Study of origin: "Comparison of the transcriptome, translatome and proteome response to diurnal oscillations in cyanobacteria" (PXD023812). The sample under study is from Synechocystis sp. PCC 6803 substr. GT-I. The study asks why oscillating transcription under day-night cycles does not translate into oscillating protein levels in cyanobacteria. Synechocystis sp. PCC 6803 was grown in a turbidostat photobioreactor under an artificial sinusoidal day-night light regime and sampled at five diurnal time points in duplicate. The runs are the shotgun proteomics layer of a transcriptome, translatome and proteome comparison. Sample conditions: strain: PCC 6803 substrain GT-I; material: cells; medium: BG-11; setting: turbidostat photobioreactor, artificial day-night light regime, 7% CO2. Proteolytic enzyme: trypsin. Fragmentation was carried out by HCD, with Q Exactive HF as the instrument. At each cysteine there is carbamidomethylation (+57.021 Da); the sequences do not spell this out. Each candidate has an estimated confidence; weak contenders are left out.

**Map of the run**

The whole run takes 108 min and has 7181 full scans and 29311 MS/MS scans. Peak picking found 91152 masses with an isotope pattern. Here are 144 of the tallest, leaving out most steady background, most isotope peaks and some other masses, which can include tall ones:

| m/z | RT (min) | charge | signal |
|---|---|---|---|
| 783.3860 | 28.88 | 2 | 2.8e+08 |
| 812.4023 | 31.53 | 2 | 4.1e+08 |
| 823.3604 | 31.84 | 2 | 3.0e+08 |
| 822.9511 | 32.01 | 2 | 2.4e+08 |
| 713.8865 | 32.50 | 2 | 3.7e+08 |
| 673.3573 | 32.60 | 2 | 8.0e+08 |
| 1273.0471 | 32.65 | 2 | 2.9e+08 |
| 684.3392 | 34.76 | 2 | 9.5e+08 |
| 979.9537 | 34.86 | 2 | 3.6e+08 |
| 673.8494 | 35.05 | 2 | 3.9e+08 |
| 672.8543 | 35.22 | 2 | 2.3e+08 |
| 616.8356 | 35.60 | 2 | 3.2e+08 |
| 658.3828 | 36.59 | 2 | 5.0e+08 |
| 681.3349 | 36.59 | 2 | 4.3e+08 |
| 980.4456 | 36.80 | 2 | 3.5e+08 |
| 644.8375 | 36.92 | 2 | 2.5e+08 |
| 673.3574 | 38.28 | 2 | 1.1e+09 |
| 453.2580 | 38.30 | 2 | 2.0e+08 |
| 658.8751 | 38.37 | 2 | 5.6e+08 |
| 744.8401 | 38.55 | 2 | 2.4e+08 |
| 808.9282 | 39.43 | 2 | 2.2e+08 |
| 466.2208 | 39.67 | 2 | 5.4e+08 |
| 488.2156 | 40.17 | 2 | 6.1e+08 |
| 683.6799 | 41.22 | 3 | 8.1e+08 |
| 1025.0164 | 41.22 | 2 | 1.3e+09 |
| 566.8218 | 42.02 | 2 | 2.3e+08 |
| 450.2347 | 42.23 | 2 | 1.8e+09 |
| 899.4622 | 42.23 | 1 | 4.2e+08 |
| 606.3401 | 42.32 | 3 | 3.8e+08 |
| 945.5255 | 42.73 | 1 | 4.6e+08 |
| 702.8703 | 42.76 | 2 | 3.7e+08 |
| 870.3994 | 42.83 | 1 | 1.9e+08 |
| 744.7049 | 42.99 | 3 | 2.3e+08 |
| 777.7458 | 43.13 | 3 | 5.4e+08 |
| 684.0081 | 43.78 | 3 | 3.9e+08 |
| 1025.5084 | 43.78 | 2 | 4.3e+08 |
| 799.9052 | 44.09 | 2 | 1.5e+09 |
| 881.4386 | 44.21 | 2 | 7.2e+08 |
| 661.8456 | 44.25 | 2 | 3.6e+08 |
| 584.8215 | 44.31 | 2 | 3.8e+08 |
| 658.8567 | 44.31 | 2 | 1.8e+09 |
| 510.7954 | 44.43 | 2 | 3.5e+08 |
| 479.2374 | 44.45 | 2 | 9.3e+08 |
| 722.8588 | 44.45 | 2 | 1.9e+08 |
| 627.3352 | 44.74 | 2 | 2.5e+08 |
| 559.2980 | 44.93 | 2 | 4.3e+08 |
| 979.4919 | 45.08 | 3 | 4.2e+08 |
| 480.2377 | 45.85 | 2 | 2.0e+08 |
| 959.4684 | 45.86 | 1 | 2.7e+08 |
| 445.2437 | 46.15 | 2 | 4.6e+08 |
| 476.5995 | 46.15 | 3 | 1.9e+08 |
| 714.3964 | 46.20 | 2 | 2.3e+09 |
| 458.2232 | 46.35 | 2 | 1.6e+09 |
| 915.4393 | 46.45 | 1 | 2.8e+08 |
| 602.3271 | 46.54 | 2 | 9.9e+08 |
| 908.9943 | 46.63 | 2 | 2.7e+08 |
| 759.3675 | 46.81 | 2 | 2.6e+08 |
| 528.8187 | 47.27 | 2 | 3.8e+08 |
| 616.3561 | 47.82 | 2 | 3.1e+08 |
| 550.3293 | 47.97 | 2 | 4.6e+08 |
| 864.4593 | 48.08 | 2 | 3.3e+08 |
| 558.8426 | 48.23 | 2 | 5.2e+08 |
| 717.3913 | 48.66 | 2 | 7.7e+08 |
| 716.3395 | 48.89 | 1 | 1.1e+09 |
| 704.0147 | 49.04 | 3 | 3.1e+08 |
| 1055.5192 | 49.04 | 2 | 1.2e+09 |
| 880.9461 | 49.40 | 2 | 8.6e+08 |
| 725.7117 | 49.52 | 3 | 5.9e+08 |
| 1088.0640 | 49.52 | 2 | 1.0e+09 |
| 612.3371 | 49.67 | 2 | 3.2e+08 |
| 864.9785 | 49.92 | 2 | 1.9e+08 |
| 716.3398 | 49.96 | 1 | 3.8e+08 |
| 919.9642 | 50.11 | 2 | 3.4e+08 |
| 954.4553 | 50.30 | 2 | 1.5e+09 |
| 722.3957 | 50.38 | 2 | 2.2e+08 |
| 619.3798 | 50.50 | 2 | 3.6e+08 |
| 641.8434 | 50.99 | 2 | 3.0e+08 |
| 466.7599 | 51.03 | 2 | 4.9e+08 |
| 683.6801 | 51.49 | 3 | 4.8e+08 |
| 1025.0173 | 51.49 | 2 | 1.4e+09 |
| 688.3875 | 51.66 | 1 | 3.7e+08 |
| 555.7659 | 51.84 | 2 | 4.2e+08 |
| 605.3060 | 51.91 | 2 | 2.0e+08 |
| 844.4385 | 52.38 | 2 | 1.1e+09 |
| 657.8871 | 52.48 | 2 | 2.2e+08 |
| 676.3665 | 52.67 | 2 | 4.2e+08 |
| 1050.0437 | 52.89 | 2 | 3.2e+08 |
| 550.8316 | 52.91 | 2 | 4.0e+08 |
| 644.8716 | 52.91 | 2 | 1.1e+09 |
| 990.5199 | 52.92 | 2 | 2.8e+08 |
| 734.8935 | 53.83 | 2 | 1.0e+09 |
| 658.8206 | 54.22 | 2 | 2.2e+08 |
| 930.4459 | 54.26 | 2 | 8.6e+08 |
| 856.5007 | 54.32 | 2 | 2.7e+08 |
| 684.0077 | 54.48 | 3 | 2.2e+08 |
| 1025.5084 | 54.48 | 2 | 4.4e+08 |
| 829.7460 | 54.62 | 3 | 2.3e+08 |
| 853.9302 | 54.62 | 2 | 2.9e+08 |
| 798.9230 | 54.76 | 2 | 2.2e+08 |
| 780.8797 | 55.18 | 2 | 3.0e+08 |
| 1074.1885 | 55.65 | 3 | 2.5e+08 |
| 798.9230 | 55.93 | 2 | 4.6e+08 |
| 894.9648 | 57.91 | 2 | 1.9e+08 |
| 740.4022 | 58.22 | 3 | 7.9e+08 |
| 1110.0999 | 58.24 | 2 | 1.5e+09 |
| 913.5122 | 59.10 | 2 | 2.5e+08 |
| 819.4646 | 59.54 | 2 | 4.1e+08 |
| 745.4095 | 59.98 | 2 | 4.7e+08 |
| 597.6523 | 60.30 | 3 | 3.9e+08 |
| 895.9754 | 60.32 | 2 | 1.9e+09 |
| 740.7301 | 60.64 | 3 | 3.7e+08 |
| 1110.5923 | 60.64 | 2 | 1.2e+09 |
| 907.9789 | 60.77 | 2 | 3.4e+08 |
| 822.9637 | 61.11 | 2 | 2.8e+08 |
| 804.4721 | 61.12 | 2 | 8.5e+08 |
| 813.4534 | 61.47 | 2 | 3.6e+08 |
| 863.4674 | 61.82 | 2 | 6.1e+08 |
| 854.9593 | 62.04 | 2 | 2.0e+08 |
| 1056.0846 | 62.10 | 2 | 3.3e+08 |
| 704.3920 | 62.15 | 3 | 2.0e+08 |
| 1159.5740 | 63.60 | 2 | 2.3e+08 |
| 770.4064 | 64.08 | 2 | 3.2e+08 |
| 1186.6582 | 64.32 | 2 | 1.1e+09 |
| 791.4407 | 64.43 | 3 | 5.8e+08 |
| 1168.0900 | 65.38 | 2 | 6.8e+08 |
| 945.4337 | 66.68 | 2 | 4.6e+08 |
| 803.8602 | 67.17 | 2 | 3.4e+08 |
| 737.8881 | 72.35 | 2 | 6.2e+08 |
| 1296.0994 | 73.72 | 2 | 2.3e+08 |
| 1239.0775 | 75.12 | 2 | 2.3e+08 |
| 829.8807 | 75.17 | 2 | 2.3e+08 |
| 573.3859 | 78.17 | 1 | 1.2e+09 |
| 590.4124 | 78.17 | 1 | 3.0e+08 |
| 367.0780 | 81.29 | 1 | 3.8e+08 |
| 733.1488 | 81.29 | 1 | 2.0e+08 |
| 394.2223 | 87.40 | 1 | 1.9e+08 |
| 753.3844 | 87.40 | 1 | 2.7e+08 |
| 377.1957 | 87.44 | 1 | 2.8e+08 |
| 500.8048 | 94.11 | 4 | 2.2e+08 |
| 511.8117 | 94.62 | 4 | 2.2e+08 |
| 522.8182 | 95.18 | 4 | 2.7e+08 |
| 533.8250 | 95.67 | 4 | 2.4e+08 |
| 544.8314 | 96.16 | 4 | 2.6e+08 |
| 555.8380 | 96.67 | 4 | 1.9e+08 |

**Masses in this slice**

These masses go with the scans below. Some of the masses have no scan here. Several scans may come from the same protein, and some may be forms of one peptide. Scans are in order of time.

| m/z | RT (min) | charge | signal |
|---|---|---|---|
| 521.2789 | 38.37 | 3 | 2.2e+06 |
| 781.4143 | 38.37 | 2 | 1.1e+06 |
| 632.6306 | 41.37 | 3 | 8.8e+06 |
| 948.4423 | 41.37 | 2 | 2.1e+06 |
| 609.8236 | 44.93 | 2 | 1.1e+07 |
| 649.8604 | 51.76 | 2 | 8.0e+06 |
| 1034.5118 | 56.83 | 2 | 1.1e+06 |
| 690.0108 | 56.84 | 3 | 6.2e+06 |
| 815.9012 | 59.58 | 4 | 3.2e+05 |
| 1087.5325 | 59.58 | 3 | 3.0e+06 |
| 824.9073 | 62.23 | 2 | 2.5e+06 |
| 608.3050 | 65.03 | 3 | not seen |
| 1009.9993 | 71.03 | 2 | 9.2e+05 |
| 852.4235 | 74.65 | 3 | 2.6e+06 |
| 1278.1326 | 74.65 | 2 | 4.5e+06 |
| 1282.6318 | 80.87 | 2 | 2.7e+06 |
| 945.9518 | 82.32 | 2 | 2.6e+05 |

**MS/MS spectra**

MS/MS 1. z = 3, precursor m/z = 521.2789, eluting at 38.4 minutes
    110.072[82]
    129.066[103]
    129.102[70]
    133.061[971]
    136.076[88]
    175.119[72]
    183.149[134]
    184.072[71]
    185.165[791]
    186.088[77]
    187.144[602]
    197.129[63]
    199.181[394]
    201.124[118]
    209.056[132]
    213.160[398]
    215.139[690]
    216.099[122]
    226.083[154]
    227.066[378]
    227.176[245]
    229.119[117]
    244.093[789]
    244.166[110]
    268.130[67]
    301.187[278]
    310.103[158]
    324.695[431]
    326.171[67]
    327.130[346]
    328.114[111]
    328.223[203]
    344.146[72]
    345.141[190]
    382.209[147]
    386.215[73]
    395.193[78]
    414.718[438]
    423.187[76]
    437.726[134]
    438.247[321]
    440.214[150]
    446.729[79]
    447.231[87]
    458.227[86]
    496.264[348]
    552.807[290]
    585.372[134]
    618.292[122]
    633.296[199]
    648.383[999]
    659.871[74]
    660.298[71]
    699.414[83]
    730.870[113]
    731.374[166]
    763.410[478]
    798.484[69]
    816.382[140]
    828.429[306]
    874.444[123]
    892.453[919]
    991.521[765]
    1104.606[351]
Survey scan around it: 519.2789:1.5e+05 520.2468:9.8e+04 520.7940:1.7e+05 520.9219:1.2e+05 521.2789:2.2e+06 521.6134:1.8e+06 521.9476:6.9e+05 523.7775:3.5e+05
Fragment ions: y2 244.166; y3 301.187; y4 438.247; y6 648.383; y6^2+ 324.695; y7 763.410; y7^2+ 382.209; y8 892.453; y8^2+ 446.729; y9 991.521; y9^2+ 496.264; y10 1104.606; y10^2+ 552.807; y12^2+ 659.871; b2 244.093; b3 345.141; b4 458.227; y1-18 129.102; y8-18 874.444; y8-18^2+ 437.726; b2-18 226.083; b2-17 227.066; b3-18 327.130; b3-17 328.114; b4-18 440.214; a2 216.099; internal IV-28 185.165; internal TI-28 187.144; internal TI-18 197.129; internal II-28 199.181; internal VE-28 201.124; internal IV 213.160; internal TI 215.139; internal II 227.176; internal VE 229.119; internal DPI 326.171; internal TII 328.223; internal VED 344.146; imm. H 110.072; y8^2+ isotope 447.231
Proposed sequence: DQTIIVEDPIHGPK [0.99]
From: Adenylosuccinate synthetase (purA, P73290)

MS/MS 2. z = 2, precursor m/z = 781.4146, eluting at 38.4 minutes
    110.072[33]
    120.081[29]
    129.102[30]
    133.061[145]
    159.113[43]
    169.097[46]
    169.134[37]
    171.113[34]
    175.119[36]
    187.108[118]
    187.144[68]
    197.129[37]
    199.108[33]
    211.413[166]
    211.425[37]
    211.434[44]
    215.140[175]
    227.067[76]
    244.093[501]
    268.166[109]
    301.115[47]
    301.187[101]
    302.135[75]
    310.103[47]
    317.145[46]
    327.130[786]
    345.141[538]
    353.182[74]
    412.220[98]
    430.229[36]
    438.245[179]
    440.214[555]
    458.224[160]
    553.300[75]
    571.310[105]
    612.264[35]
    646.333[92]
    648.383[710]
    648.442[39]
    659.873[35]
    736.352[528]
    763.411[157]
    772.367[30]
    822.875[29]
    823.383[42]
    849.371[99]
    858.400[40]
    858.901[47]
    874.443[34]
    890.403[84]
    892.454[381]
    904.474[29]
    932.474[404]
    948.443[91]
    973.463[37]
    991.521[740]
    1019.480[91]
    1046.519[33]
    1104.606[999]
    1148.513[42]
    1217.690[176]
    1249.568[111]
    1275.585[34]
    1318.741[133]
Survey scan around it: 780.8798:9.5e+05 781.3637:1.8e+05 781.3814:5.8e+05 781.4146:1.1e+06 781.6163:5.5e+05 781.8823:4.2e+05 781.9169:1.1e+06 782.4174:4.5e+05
Same neutral mass as scan 1, in a different charge state and at about the same time. The peaks in common include that scan's y3, y4, y6, y7, y8, y9, y10 and y12^2+.
Fragment ions: y3 301.187; y4 438.245; y6 648.383; y7 763.411; y8 892.454; y9 991.521; y10 1104.606; y11 1217.690; y12 1318.741; y12^2+ 659.873; b2 244.093; b3 345.141; b4 458.224; b5 571.310; y1-18 129.102; y8-18 874.443; b2-17 227.067; b3-18 327.130; b4-18 440.214; b5-18 553.300; a3 317.145; a4 430.229; internal TI-28 187.144; internal TI-18 197.129; internal TI 215.140; imm. H 110.072
Proposed sequence: DQTIIVEDPIHGPK [0.99]
From: Adenylosuccinate synthetase (purA, P73290)

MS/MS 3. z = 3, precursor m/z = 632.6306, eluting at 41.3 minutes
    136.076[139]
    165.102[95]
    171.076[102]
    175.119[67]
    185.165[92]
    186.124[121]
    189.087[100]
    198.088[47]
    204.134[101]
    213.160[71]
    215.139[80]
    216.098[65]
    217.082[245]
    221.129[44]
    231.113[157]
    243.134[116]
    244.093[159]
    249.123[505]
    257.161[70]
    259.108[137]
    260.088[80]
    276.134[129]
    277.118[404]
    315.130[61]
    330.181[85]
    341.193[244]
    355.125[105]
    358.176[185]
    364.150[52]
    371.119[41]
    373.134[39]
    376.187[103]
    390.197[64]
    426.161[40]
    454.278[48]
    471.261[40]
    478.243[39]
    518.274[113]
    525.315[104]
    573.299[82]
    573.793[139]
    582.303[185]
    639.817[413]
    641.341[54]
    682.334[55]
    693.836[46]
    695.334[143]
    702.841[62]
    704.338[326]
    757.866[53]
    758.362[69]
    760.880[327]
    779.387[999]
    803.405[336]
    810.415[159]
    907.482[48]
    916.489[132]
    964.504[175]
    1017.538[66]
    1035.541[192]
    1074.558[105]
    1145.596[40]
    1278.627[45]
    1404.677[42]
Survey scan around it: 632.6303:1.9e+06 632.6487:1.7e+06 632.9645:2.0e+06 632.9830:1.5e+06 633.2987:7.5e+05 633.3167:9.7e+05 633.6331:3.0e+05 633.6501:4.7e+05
Fragment ions: y2 204.134; y3 341.193; y4 454.278; y5 525.315; y7 803.405; y8 916.489; y9 1017.538; y10 1074.558; y11 1145.596; y11^2+ 573.299; y14 1404.677; y14^2+ 702.841; b2 217.082; b3 364.150; y2-18 186.124; y14-18^2+ 693.836; y15-18^2+ 757.866; y15-17^2+ 758.362; a2 189.087; internal GDA 244.093; internal SGD 260.088; imm. Y 136.076
Proposed sequence: TDFQSGDAGTLYDAIHGK [0.99]
From: Slr1259 protein (slr1259, P73799)

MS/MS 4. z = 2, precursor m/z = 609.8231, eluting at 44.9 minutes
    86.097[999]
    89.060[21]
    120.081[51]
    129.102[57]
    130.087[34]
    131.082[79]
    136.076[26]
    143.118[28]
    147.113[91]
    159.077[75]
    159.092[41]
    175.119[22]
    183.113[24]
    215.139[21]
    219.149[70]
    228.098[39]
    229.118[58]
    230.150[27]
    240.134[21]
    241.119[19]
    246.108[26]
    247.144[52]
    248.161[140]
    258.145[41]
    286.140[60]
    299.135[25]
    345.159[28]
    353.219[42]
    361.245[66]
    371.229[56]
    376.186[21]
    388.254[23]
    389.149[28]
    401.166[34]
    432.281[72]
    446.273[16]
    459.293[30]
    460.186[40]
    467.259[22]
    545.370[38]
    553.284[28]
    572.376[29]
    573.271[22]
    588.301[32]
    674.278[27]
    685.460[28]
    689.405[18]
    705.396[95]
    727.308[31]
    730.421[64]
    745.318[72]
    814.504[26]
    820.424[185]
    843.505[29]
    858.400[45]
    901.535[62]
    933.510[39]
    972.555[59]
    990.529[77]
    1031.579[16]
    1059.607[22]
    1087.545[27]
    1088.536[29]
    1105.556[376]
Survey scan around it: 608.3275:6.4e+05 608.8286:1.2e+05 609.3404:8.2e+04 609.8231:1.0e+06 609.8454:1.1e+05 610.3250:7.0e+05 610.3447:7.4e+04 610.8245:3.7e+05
Fragment ions: y1 147.113; y2 248.161; y3 361.245; y4 432.281; y5 545.370; y6 705.396; y7 820.424; y8 933.510; y8^2+ 467.259; y9 990.529; y10 1105.556; y10^2+ 553.284; b2 229.118; b3 286.140; b6 674.278; b8 858.400; y1-18 129.102; y1-17 130.087; y2-18 230.150; y10-18 1087.545; y10-17 1088.536; a3 258.145; internal IT 215.139; internal CLA 345.159; internal LDC 389.149; internal N[Deamidated]GLD 401.166; internal DCLA 460.186; imm. L/I 86.097
Proposed sequence: IN[Deamidated]GLDCLAITK [0.99]
From: Adenylosuccinate synthetase (purA, P73290)

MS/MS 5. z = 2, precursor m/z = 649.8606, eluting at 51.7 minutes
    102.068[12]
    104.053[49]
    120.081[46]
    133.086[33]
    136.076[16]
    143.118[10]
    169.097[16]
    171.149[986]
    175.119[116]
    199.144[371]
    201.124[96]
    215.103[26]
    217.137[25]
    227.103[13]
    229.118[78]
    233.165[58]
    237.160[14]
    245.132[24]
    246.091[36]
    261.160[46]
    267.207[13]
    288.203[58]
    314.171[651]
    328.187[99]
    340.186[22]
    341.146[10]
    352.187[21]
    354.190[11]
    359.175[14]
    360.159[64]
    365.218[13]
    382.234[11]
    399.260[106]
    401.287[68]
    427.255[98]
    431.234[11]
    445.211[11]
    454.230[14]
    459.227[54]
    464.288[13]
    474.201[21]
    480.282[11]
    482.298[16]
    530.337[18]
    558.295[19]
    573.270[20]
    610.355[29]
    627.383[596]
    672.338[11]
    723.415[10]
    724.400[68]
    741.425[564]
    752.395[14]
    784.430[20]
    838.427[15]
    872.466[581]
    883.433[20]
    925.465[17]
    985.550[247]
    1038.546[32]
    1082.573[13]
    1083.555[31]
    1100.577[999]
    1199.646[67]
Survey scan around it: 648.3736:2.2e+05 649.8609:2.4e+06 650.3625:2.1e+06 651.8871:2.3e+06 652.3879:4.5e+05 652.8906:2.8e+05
Fragment ions: y1 175.119; y2 288.203; y3 401.287; y5 627.383; y6 741.425; y7 872.466; y8 985.550; y9 1100.577; y10 1199.646; b2 199.144; b3 314.171; b4 427.255; b5 558.295; b6 672.338; y5-17 610.355; y6-18 723.415; y6-17 724.400; y9-18 1082.573; y9-17 1083.555; a2 171.149; a4 399.260; internal DL-28 201.124; internal VD 215.103; internal LM-28 217.137; internal PE 227.103; internal DL 229.118; internal LM 245.132; internal MN 246.091; internal VDL 328.187; internal PEI 340.186; internal NPE 341.146; internal LMN 359.175; internal DLM 360.159; internal NPEI 454.230; internal VDLM 459.227; internal DLMN 474.201; imm. M 104.053
Proposed sequence: VVDLMNPEILR [0.99]
From: Adenylosuccinate synthetase (purA, P73290)

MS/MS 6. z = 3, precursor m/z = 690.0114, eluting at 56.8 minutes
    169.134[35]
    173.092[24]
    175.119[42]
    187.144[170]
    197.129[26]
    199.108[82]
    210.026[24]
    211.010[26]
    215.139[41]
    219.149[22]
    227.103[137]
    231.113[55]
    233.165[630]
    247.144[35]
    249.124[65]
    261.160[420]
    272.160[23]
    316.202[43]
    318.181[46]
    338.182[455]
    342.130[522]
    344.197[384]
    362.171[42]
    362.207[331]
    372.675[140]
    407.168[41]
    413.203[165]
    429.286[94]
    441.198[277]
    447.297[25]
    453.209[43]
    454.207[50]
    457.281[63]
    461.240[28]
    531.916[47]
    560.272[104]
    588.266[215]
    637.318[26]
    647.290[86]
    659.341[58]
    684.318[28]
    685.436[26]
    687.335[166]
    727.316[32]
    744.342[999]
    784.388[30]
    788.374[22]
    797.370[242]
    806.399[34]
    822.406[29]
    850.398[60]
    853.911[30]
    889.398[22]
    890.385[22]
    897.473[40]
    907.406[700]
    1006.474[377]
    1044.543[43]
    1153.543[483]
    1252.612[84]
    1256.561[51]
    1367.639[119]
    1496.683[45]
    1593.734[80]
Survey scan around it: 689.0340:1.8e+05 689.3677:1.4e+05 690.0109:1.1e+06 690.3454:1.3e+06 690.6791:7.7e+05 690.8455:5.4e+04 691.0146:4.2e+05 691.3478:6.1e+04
Fragment ions: y1 175.119; y2 338.182; y3 453.209; y5 647.290; y6 744.342; y6^2+ 372.675; y7 907.406; y7^2+ 454.207; y8 1006.474; y9 1153.543; y10 1252.612; y11 1367.639; y11^2+ 684.318; y12 1496.683; y13 1593.734; y13^2+ 797.370; y14^2+ 853.911; b2 261.160; b3 362.207; y6-17 727.316; y7-18 889.398; y7-17 890.385; b3-18 344.197; b4-18 457.281; b8-18 897.473; b9-18 1044.543; a2 233.165; internal TL-28 187.144; internal TL-18 197.129; internal PE-28 199.108; internal TL 215.139; internal VF-28 219.149; internal PE 227.103; internal FT-18 231.113; internal VF 247.144; internal FT 249.124; internal PED 342.130; internal DVF 362.171; internal PGHD 407.168; internal PEDV 441.198; internal DVFV 461.240; internal PEDVF 588.266; internal PEDVFV 687.335
Proposed sequence: LFTLPEDVFVYPGHDYR [0.99]
From: Slr1259 protein (slr1259, P73799)

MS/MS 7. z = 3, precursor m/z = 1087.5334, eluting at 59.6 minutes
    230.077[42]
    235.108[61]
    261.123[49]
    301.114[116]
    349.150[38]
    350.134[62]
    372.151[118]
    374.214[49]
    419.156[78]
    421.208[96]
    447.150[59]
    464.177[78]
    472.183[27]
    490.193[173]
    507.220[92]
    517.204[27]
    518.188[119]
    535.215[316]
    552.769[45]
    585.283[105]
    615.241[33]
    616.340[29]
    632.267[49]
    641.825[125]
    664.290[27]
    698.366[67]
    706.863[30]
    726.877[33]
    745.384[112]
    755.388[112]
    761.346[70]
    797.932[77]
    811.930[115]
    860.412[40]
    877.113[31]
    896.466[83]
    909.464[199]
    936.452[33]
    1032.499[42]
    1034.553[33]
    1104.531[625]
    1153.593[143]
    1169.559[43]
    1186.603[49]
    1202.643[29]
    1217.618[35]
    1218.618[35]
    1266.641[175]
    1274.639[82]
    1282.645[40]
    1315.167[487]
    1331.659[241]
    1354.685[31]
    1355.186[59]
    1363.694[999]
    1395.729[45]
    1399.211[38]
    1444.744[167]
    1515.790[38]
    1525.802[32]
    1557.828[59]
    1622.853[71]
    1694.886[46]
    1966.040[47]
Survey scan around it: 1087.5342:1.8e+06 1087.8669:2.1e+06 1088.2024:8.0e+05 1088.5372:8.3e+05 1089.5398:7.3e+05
Fragment ions: y3 374.214; y5 616.340; y6 745.384; y7 860.412; y9 1104.531; y9^2+ 552.769; y10 1217.618; y11 1274.639; y12 1331.659; y13 1444.744; y14 1557.828; y15 1694.886; y18 1966.040; y21^2+ 1153.593; y23^2+ 1266.641; y24^2+ 1315.167; y25^2+ 1363.694; y26^2+ 1399.211; b2 235.108; b3 350.134; b4 464.177; b5 535.215; b6 632.267; y25-18^2+ 1354.685; y25-17^2+ 1355.186; b4-17 447.150; b5-18 517.204; b5-17 518.188; b6-17 615.241; a5 507.220; internal DN 230.077; internal ADN 301.114; internal ADNA 372.151; internal PPPE 421.208; internal PPEPQD 664.290; y10 isotope 1218.618
Proposed sequence: YADNAPPPEPQDVTAHLLGGIPFDEIEAQR [0.99]
From: site-specific DNA-methyltransferase (adenine-specific) (slr6095, Q6YRQ9)

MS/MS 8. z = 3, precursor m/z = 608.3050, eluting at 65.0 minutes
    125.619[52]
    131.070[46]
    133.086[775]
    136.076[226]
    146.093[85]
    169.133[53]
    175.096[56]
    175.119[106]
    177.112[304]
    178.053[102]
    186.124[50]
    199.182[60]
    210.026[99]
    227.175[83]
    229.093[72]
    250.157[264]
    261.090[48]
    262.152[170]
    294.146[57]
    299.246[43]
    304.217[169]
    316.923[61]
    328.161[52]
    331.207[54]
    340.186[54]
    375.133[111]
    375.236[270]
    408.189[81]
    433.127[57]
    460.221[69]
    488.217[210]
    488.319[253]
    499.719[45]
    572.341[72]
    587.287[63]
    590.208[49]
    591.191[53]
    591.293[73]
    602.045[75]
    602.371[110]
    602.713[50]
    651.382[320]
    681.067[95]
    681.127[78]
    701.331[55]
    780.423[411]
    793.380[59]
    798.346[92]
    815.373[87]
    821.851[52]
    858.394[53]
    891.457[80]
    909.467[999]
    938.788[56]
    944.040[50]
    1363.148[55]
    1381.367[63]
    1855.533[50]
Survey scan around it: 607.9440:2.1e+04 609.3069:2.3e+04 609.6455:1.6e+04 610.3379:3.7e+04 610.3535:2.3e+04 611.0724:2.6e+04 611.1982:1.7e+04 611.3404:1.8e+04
Fragment ions: y1 175.119; y2 262.152; y3 375.236; y4 488.319; y5 651.382; y6 780.423; y7 909.467; b2 261.090; b3 375.133; b4 488.217; b5 587.287; b6 701.331; b7 815.373; y7-18 891.457; b7-17 798.346; a4 460.221; internal LL-28 199.182; internal LL 227.175; internal NN 229.093; internal VNN 328.161; imm. Y 136.076
Proposed sequence: MENIVNNVEEYLLSR [0.99]
From: Ssl1918 protein (ssl1918, P73031)

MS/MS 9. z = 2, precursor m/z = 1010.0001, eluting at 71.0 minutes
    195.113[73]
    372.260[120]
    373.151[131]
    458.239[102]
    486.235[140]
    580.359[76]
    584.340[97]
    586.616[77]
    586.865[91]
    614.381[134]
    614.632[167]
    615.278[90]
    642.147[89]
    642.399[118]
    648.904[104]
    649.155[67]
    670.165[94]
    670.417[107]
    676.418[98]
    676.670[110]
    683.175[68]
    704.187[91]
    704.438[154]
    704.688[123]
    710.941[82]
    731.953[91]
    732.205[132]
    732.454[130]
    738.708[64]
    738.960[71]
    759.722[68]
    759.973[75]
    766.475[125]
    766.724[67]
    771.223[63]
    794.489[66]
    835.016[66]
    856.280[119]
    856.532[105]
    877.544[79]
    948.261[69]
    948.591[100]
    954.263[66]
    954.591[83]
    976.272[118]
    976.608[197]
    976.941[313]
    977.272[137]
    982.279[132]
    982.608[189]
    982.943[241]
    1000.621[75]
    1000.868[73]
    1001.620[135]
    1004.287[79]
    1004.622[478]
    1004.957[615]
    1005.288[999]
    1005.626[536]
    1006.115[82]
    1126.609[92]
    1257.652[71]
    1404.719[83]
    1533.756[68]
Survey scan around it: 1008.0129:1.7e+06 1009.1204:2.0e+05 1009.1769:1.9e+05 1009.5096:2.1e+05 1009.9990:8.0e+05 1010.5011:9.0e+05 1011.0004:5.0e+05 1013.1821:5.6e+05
Fragment ions: y3 372.260; y5 584.340; y10 1126.609; y11 1257.652; y12 1404.719; y13 1533.756; b3 373.151; b4 486.235; b5 615.278; a4 458.239
Proposed sequence: [Gln->pyro-Glu]-QNFIEFMDSLNLPDPKK [0.90]
From: Slr1259 protein (slr1259, P73799)

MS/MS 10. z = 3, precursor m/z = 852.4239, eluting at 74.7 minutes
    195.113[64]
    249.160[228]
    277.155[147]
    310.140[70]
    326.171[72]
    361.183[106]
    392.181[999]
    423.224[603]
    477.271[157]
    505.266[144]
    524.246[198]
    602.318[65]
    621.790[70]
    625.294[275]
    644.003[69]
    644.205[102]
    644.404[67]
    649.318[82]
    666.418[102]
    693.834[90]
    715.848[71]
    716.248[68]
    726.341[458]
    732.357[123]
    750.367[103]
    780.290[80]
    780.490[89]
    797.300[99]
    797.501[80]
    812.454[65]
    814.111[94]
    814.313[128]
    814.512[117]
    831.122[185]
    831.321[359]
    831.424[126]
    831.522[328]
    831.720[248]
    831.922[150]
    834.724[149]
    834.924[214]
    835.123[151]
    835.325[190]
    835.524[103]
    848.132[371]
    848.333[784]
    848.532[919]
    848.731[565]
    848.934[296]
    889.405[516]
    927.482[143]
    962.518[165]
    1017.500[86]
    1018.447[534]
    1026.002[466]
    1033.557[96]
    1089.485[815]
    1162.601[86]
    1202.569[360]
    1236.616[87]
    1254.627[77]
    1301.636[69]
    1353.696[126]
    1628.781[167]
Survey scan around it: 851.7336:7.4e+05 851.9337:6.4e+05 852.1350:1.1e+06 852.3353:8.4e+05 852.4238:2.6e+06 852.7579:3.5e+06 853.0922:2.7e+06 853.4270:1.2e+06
Fragment ions: y3 361.183; y4 524.246; y5 625.294; y6 726.341; y7 889.405; y8 1018.447; y9 1089.485; y10 1202.569; y11 1301.636; y14 1628.781; y18^2+ 1026.002; b2 277.155; b3 392.181; b4 505.266; b5 602.318; b7 812.454; b8 927.482; b11 1254.627; b12 1353.696; b11-18 1236.616; a2 249.160; a4 477.271; internal PP 195.113; internal DLP 326.171; internal DLPP 423.224; internal PPLDPE 649.318
Proposed sequence: LYDLPPLDPETVIAEYTTYADR [0.99]
From: Adenylosuccinate synthetase (purA, P73290)

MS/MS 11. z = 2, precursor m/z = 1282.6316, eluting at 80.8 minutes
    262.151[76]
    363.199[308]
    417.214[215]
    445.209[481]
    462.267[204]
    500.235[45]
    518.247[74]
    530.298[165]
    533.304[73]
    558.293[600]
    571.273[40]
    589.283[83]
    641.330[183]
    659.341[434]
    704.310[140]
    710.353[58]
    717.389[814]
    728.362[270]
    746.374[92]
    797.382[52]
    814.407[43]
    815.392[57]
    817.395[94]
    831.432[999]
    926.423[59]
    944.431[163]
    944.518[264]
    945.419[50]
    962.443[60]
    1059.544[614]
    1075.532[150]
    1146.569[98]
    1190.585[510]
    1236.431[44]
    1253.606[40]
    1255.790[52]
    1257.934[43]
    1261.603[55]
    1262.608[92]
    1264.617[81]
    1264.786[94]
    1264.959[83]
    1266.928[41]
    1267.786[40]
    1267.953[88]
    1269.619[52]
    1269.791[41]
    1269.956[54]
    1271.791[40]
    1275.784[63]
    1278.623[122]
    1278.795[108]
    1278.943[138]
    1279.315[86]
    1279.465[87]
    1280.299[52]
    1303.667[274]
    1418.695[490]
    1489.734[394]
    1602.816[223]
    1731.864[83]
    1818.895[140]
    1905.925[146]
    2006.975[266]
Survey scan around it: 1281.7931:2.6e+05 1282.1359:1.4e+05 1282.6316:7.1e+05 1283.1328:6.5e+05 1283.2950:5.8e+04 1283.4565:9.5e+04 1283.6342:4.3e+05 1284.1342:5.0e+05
Fragment ions: y2 262.151; y3 363.199; y4 462.267; y5 533.304; y7 717.389; y8 831.432; y9 944.518; y10 1059.544; y11 1190.585; y12 1303.667; y13 1418.695; y14 1489.734; y15 1602.816; y16 1731.864; y17 1818.895; y18 1905.925; y19 2006.975; b4 445.209; b5 558.293; b6 659.341; b7 746.374; b9 962.443; b10 1075.532; b11 1146.569; b12 1261.603; y8-17 814.407; b6-18 641.330; b7-18 728.362; b8-18 815.392; b9-18 944.431; b9-17 945.419; a4 417.214; a5 530.298
Proposed sequence: [Gln->pyro-Glu]-QGYLITSSELADLMDINPSAVTSR [0.99]
From: Ssl1918 protein (ssl1918, P73031)

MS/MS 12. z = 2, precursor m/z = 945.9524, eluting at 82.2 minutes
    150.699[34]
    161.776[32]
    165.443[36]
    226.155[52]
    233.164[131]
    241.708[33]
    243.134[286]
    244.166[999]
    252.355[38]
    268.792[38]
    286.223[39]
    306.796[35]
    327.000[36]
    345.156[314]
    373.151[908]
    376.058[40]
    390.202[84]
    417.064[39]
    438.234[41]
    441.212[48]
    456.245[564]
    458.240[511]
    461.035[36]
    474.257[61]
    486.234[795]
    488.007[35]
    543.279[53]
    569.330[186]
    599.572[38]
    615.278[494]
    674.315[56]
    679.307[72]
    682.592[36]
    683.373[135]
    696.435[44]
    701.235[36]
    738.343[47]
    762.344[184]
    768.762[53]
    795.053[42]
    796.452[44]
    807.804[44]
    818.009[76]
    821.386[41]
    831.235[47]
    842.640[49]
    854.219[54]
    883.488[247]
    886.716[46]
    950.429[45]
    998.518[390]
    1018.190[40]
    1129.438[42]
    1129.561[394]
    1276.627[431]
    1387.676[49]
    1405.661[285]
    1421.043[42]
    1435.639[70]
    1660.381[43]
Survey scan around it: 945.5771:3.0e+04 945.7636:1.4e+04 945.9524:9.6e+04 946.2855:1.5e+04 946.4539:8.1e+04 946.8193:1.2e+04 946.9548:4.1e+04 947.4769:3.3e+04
Against scan 9, the neutral mass is about 128.10 Da lighter. Recurring here: scan 9's b3, b4 and b5. Moved by the same mass: scan 9's y3 to 244.166 (y2 here), y5 to 456.245 (y4 here), y10 to 998.518 (y9 here), y11 to 1129.561 (y10 here), y12 to 1276.627 (y11 here).
Fragment ions: y2 244.166; y4 456.245; y5 569.330; y6 683.373; y7 796.452; y8 883.488; y9 998.518; y10 1129.561; y11 1276.627; y12 1405.661; b3 373.151; b4 486.234; b5 615.278; b6 762.344; y2-18 226.155; y4-18 438.234; a3 345.156; a4 458.240; internal IE 243.134; internal FIE 390.202
Proposed sequence: [Gln->pyro-Glu]-QNFIEFMDSLNLPDPK [0.99]
From: Slr1259 protein (slr1259, P73799)

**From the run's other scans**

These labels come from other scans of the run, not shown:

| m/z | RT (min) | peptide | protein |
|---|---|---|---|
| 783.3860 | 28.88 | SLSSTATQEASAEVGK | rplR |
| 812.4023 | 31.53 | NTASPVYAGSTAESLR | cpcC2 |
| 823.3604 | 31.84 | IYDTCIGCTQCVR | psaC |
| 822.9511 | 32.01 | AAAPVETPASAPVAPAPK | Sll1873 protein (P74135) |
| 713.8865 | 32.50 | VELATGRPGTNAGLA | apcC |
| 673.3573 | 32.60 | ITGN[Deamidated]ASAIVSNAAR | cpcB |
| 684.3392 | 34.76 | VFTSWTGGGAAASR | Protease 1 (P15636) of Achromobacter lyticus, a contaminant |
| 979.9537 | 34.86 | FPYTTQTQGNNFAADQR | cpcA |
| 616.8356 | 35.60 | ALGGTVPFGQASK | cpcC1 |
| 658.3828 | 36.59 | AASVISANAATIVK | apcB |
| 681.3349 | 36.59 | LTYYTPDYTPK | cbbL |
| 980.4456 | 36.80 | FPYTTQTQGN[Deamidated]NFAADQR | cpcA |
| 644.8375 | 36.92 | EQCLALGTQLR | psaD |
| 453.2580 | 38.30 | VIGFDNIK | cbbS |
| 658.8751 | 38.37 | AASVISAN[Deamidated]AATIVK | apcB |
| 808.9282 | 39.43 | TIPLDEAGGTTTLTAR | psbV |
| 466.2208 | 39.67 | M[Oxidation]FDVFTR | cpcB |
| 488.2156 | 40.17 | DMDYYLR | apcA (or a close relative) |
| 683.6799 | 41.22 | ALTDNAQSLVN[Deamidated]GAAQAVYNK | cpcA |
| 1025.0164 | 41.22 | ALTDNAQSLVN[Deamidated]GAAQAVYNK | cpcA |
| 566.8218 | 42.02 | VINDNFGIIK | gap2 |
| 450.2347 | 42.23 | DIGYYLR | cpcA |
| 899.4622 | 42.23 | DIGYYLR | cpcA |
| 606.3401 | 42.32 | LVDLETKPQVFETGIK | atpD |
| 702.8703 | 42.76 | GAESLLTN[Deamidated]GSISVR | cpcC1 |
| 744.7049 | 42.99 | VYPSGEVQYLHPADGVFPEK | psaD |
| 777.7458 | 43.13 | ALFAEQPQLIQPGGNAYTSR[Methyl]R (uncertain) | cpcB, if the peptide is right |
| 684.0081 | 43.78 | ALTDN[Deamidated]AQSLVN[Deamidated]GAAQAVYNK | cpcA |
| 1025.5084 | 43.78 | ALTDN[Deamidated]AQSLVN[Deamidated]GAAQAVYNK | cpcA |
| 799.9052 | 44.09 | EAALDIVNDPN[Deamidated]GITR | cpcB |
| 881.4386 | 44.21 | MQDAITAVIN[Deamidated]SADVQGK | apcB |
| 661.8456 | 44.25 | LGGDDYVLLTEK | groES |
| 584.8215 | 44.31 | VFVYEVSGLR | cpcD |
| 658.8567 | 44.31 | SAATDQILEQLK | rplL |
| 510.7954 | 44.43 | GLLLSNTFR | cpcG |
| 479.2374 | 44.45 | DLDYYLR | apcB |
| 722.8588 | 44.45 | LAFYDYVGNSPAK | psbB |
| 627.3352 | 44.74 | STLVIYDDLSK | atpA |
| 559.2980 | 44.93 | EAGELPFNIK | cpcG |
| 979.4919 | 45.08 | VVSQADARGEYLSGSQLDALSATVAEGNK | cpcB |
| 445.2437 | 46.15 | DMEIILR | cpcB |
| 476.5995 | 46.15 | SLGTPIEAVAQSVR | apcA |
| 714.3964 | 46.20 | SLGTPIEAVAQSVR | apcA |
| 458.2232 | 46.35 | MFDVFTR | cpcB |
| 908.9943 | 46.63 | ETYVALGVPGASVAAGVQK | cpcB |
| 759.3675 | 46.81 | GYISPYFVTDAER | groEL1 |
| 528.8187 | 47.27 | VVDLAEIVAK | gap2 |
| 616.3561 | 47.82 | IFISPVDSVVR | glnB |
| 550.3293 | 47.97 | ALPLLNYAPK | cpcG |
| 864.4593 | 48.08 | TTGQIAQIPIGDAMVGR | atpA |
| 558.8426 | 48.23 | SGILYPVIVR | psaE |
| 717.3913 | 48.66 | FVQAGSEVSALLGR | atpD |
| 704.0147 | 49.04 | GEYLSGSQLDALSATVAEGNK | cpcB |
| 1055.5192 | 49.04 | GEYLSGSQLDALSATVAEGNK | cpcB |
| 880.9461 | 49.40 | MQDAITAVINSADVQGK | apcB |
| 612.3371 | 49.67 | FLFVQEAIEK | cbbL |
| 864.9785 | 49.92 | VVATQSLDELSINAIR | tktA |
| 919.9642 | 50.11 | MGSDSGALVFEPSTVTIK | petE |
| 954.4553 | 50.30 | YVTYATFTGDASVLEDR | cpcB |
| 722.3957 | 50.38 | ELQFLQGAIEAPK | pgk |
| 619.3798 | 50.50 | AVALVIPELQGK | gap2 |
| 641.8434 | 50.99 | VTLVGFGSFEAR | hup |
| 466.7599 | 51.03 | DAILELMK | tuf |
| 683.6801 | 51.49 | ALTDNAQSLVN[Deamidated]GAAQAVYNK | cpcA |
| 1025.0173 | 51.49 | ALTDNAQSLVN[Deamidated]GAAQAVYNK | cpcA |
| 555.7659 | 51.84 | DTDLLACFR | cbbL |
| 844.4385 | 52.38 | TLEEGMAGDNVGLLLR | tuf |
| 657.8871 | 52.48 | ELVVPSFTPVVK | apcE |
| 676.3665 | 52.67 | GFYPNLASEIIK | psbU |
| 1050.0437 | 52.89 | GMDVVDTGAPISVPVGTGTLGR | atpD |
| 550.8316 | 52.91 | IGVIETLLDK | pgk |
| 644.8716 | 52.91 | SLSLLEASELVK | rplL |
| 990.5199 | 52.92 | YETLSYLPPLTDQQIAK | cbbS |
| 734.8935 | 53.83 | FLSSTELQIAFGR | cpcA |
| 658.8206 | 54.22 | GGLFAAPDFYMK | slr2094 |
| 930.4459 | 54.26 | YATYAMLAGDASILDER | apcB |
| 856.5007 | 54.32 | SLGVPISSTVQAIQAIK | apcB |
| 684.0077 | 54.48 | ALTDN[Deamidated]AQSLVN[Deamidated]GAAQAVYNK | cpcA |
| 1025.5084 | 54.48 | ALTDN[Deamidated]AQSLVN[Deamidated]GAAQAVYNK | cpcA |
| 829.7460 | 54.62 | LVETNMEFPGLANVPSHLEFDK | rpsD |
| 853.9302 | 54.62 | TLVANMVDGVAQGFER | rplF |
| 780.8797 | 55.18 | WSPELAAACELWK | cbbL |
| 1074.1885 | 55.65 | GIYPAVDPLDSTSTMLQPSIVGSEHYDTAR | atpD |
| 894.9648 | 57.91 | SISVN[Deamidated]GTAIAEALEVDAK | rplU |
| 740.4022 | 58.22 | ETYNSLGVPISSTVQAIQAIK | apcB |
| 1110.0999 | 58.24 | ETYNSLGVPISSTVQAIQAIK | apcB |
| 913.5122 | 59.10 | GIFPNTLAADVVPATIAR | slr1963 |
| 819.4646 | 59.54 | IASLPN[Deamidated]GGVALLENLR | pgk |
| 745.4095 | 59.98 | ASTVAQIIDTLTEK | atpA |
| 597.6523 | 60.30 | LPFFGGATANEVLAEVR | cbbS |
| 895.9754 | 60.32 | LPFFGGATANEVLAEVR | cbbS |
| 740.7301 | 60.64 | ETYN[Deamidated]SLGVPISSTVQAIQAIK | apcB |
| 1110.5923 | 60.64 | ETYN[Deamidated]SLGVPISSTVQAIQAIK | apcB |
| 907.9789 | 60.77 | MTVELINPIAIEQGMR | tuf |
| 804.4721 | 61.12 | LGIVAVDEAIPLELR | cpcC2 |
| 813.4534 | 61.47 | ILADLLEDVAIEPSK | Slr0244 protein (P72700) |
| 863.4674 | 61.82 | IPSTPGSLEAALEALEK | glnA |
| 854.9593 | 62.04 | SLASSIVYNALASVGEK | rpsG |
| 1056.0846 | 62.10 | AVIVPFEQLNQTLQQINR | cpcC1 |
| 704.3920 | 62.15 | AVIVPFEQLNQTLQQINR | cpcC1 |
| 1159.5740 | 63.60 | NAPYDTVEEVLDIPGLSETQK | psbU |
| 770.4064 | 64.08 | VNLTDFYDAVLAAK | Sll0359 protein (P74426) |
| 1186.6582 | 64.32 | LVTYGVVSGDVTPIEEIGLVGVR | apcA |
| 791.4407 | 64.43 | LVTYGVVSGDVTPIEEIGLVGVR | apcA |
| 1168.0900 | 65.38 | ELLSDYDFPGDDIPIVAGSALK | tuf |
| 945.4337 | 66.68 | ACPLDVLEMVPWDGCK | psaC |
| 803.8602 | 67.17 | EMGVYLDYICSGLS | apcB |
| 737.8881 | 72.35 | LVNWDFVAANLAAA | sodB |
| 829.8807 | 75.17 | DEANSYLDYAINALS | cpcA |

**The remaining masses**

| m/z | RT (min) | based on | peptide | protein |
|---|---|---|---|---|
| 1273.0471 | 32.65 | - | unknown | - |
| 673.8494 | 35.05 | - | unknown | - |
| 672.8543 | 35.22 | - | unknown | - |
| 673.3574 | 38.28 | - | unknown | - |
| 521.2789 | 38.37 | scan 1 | DQTIIVEDPIHGPK | purA |
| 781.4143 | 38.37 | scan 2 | DQTIIVEDPIHGPK | purA |
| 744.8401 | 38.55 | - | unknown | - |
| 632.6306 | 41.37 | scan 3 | TDFQSGDAGTLYDAIHGK | Slr1259 protein (P73799) |
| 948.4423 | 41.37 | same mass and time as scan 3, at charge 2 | TDFQSGDAGTLYDAIHGK | Slr1259 protein (P73799) |
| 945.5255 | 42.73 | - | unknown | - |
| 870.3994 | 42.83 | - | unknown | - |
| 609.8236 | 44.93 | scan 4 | IN[Deamidated]GLDCLAITK | purA |
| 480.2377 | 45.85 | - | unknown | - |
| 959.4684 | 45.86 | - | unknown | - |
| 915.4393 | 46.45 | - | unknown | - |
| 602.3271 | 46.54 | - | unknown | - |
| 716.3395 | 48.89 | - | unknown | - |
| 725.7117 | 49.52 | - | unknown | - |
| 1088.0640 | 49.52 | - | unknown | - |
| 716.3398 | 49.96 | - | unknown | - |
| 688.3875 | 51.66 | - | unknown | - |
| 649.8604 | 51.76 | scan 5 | VVDLMNPEILR | purA |
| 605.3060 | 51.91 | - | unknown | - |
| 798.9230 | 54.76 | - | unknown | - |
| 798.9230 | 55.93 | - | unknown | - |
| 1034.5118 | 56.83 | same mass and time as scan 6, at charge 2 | LFTLPEDVFVYPGHDYR | Slr1259 protein (P73799) |
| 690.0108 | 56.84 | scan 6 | LFTLPEDVFVYPGHDYR | Slr1259 protein (P73799) |
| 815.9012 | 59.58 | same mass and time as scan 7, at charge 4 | YADNAPPPEPQDVTAHLLGGIPFDEIEAQR | site-specific DNA-methyltransferase (adenine-specific) (Q6YRQ9) |
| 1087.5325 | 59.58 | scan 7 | YADNAPPPEPQDVTAHLLGGIPFDEIEAQR | site-specific DNA-methyltransferase (adenine-specific) (Q6YRQ9) |
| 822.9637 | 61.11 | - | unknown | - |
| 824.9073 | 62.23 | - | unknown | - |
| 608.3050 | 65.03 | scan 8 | MENIVNNVEEYLLSR | Ssl1918 protein (P73031) |
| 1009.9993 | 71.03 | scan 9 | [Gln->pyro-Glu]-QNFIEFMDSLNLPDPKK | Slr1259 protein (P73799) |
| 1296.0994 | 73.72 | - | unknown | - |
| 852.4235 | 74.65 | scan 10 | LYDLPPLDPETVIAEYTTYADR | purA |
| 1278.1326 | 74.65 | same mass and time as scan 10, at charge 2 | LYDLPPLDPETVIAEYTTYADR | purA |
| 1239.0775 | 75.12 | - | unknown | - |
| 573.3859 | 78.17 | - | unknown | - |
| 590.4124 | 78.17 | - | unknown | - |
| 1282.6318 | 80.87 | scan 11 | [Gln->pyro-Glu]-QGYLITSSELADLMDINPSAVTSR | Ssl1918 protein (P73031) |
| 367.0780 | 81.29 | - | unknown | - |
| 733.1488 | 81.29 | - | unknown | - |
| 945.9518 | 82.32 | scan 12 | [Gln->pyro-Glu]-QNFIEFMDSLNLPDPK | Slr1259 protein (P73799) |
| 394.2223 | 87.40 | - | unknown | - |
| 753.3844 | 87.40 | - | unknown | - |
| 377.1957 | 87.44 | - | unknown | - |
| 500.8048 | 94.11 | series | probably a PEG-type polymer or detergent, in a series 44.026 Da apart in neutral mass | - |
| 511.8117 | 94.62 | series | probably a PEG-type polymer or detergent, in a series 44.026 Da apart in neutral mass | - |
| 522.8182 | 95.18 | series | probably a PEG-type polymer or detergent, in a series 44.026 Da apart in neutral mass | - |
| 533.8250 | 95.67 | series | probably a PEG-type polymer or detergent, in a series 44.026 Da apart in neutral mass | - |
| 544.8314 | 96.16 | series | probably a PEG-type polymer or detergent, in a series 44.026 Da apart in neutral mass | - |
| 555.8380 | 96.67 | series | probably a PEG-type polymer or detergent, in a series 44.026 Da apart in neutral mass | - |

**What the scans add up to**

- Scans 1, 2, 4, 5 and 10: 4 peptides of Adenylosuccinate synthetase (purA, P73290). These scans cover residues 148-158, 175-196, 321-331 and 419-432 of its 444 residues.
- Scans 3, 6, 9 and 12: 4 peptides of Slr1259 protein (slr1259, P73799). These scans cover residues 141-175 and 198-214 of its 232 residues.
- Scans 8 and 11: 2 peptides of Ssl1918 protein (ssl1918, P73031). These scans cover residues 8-22 and 45-68 of its 97 residues.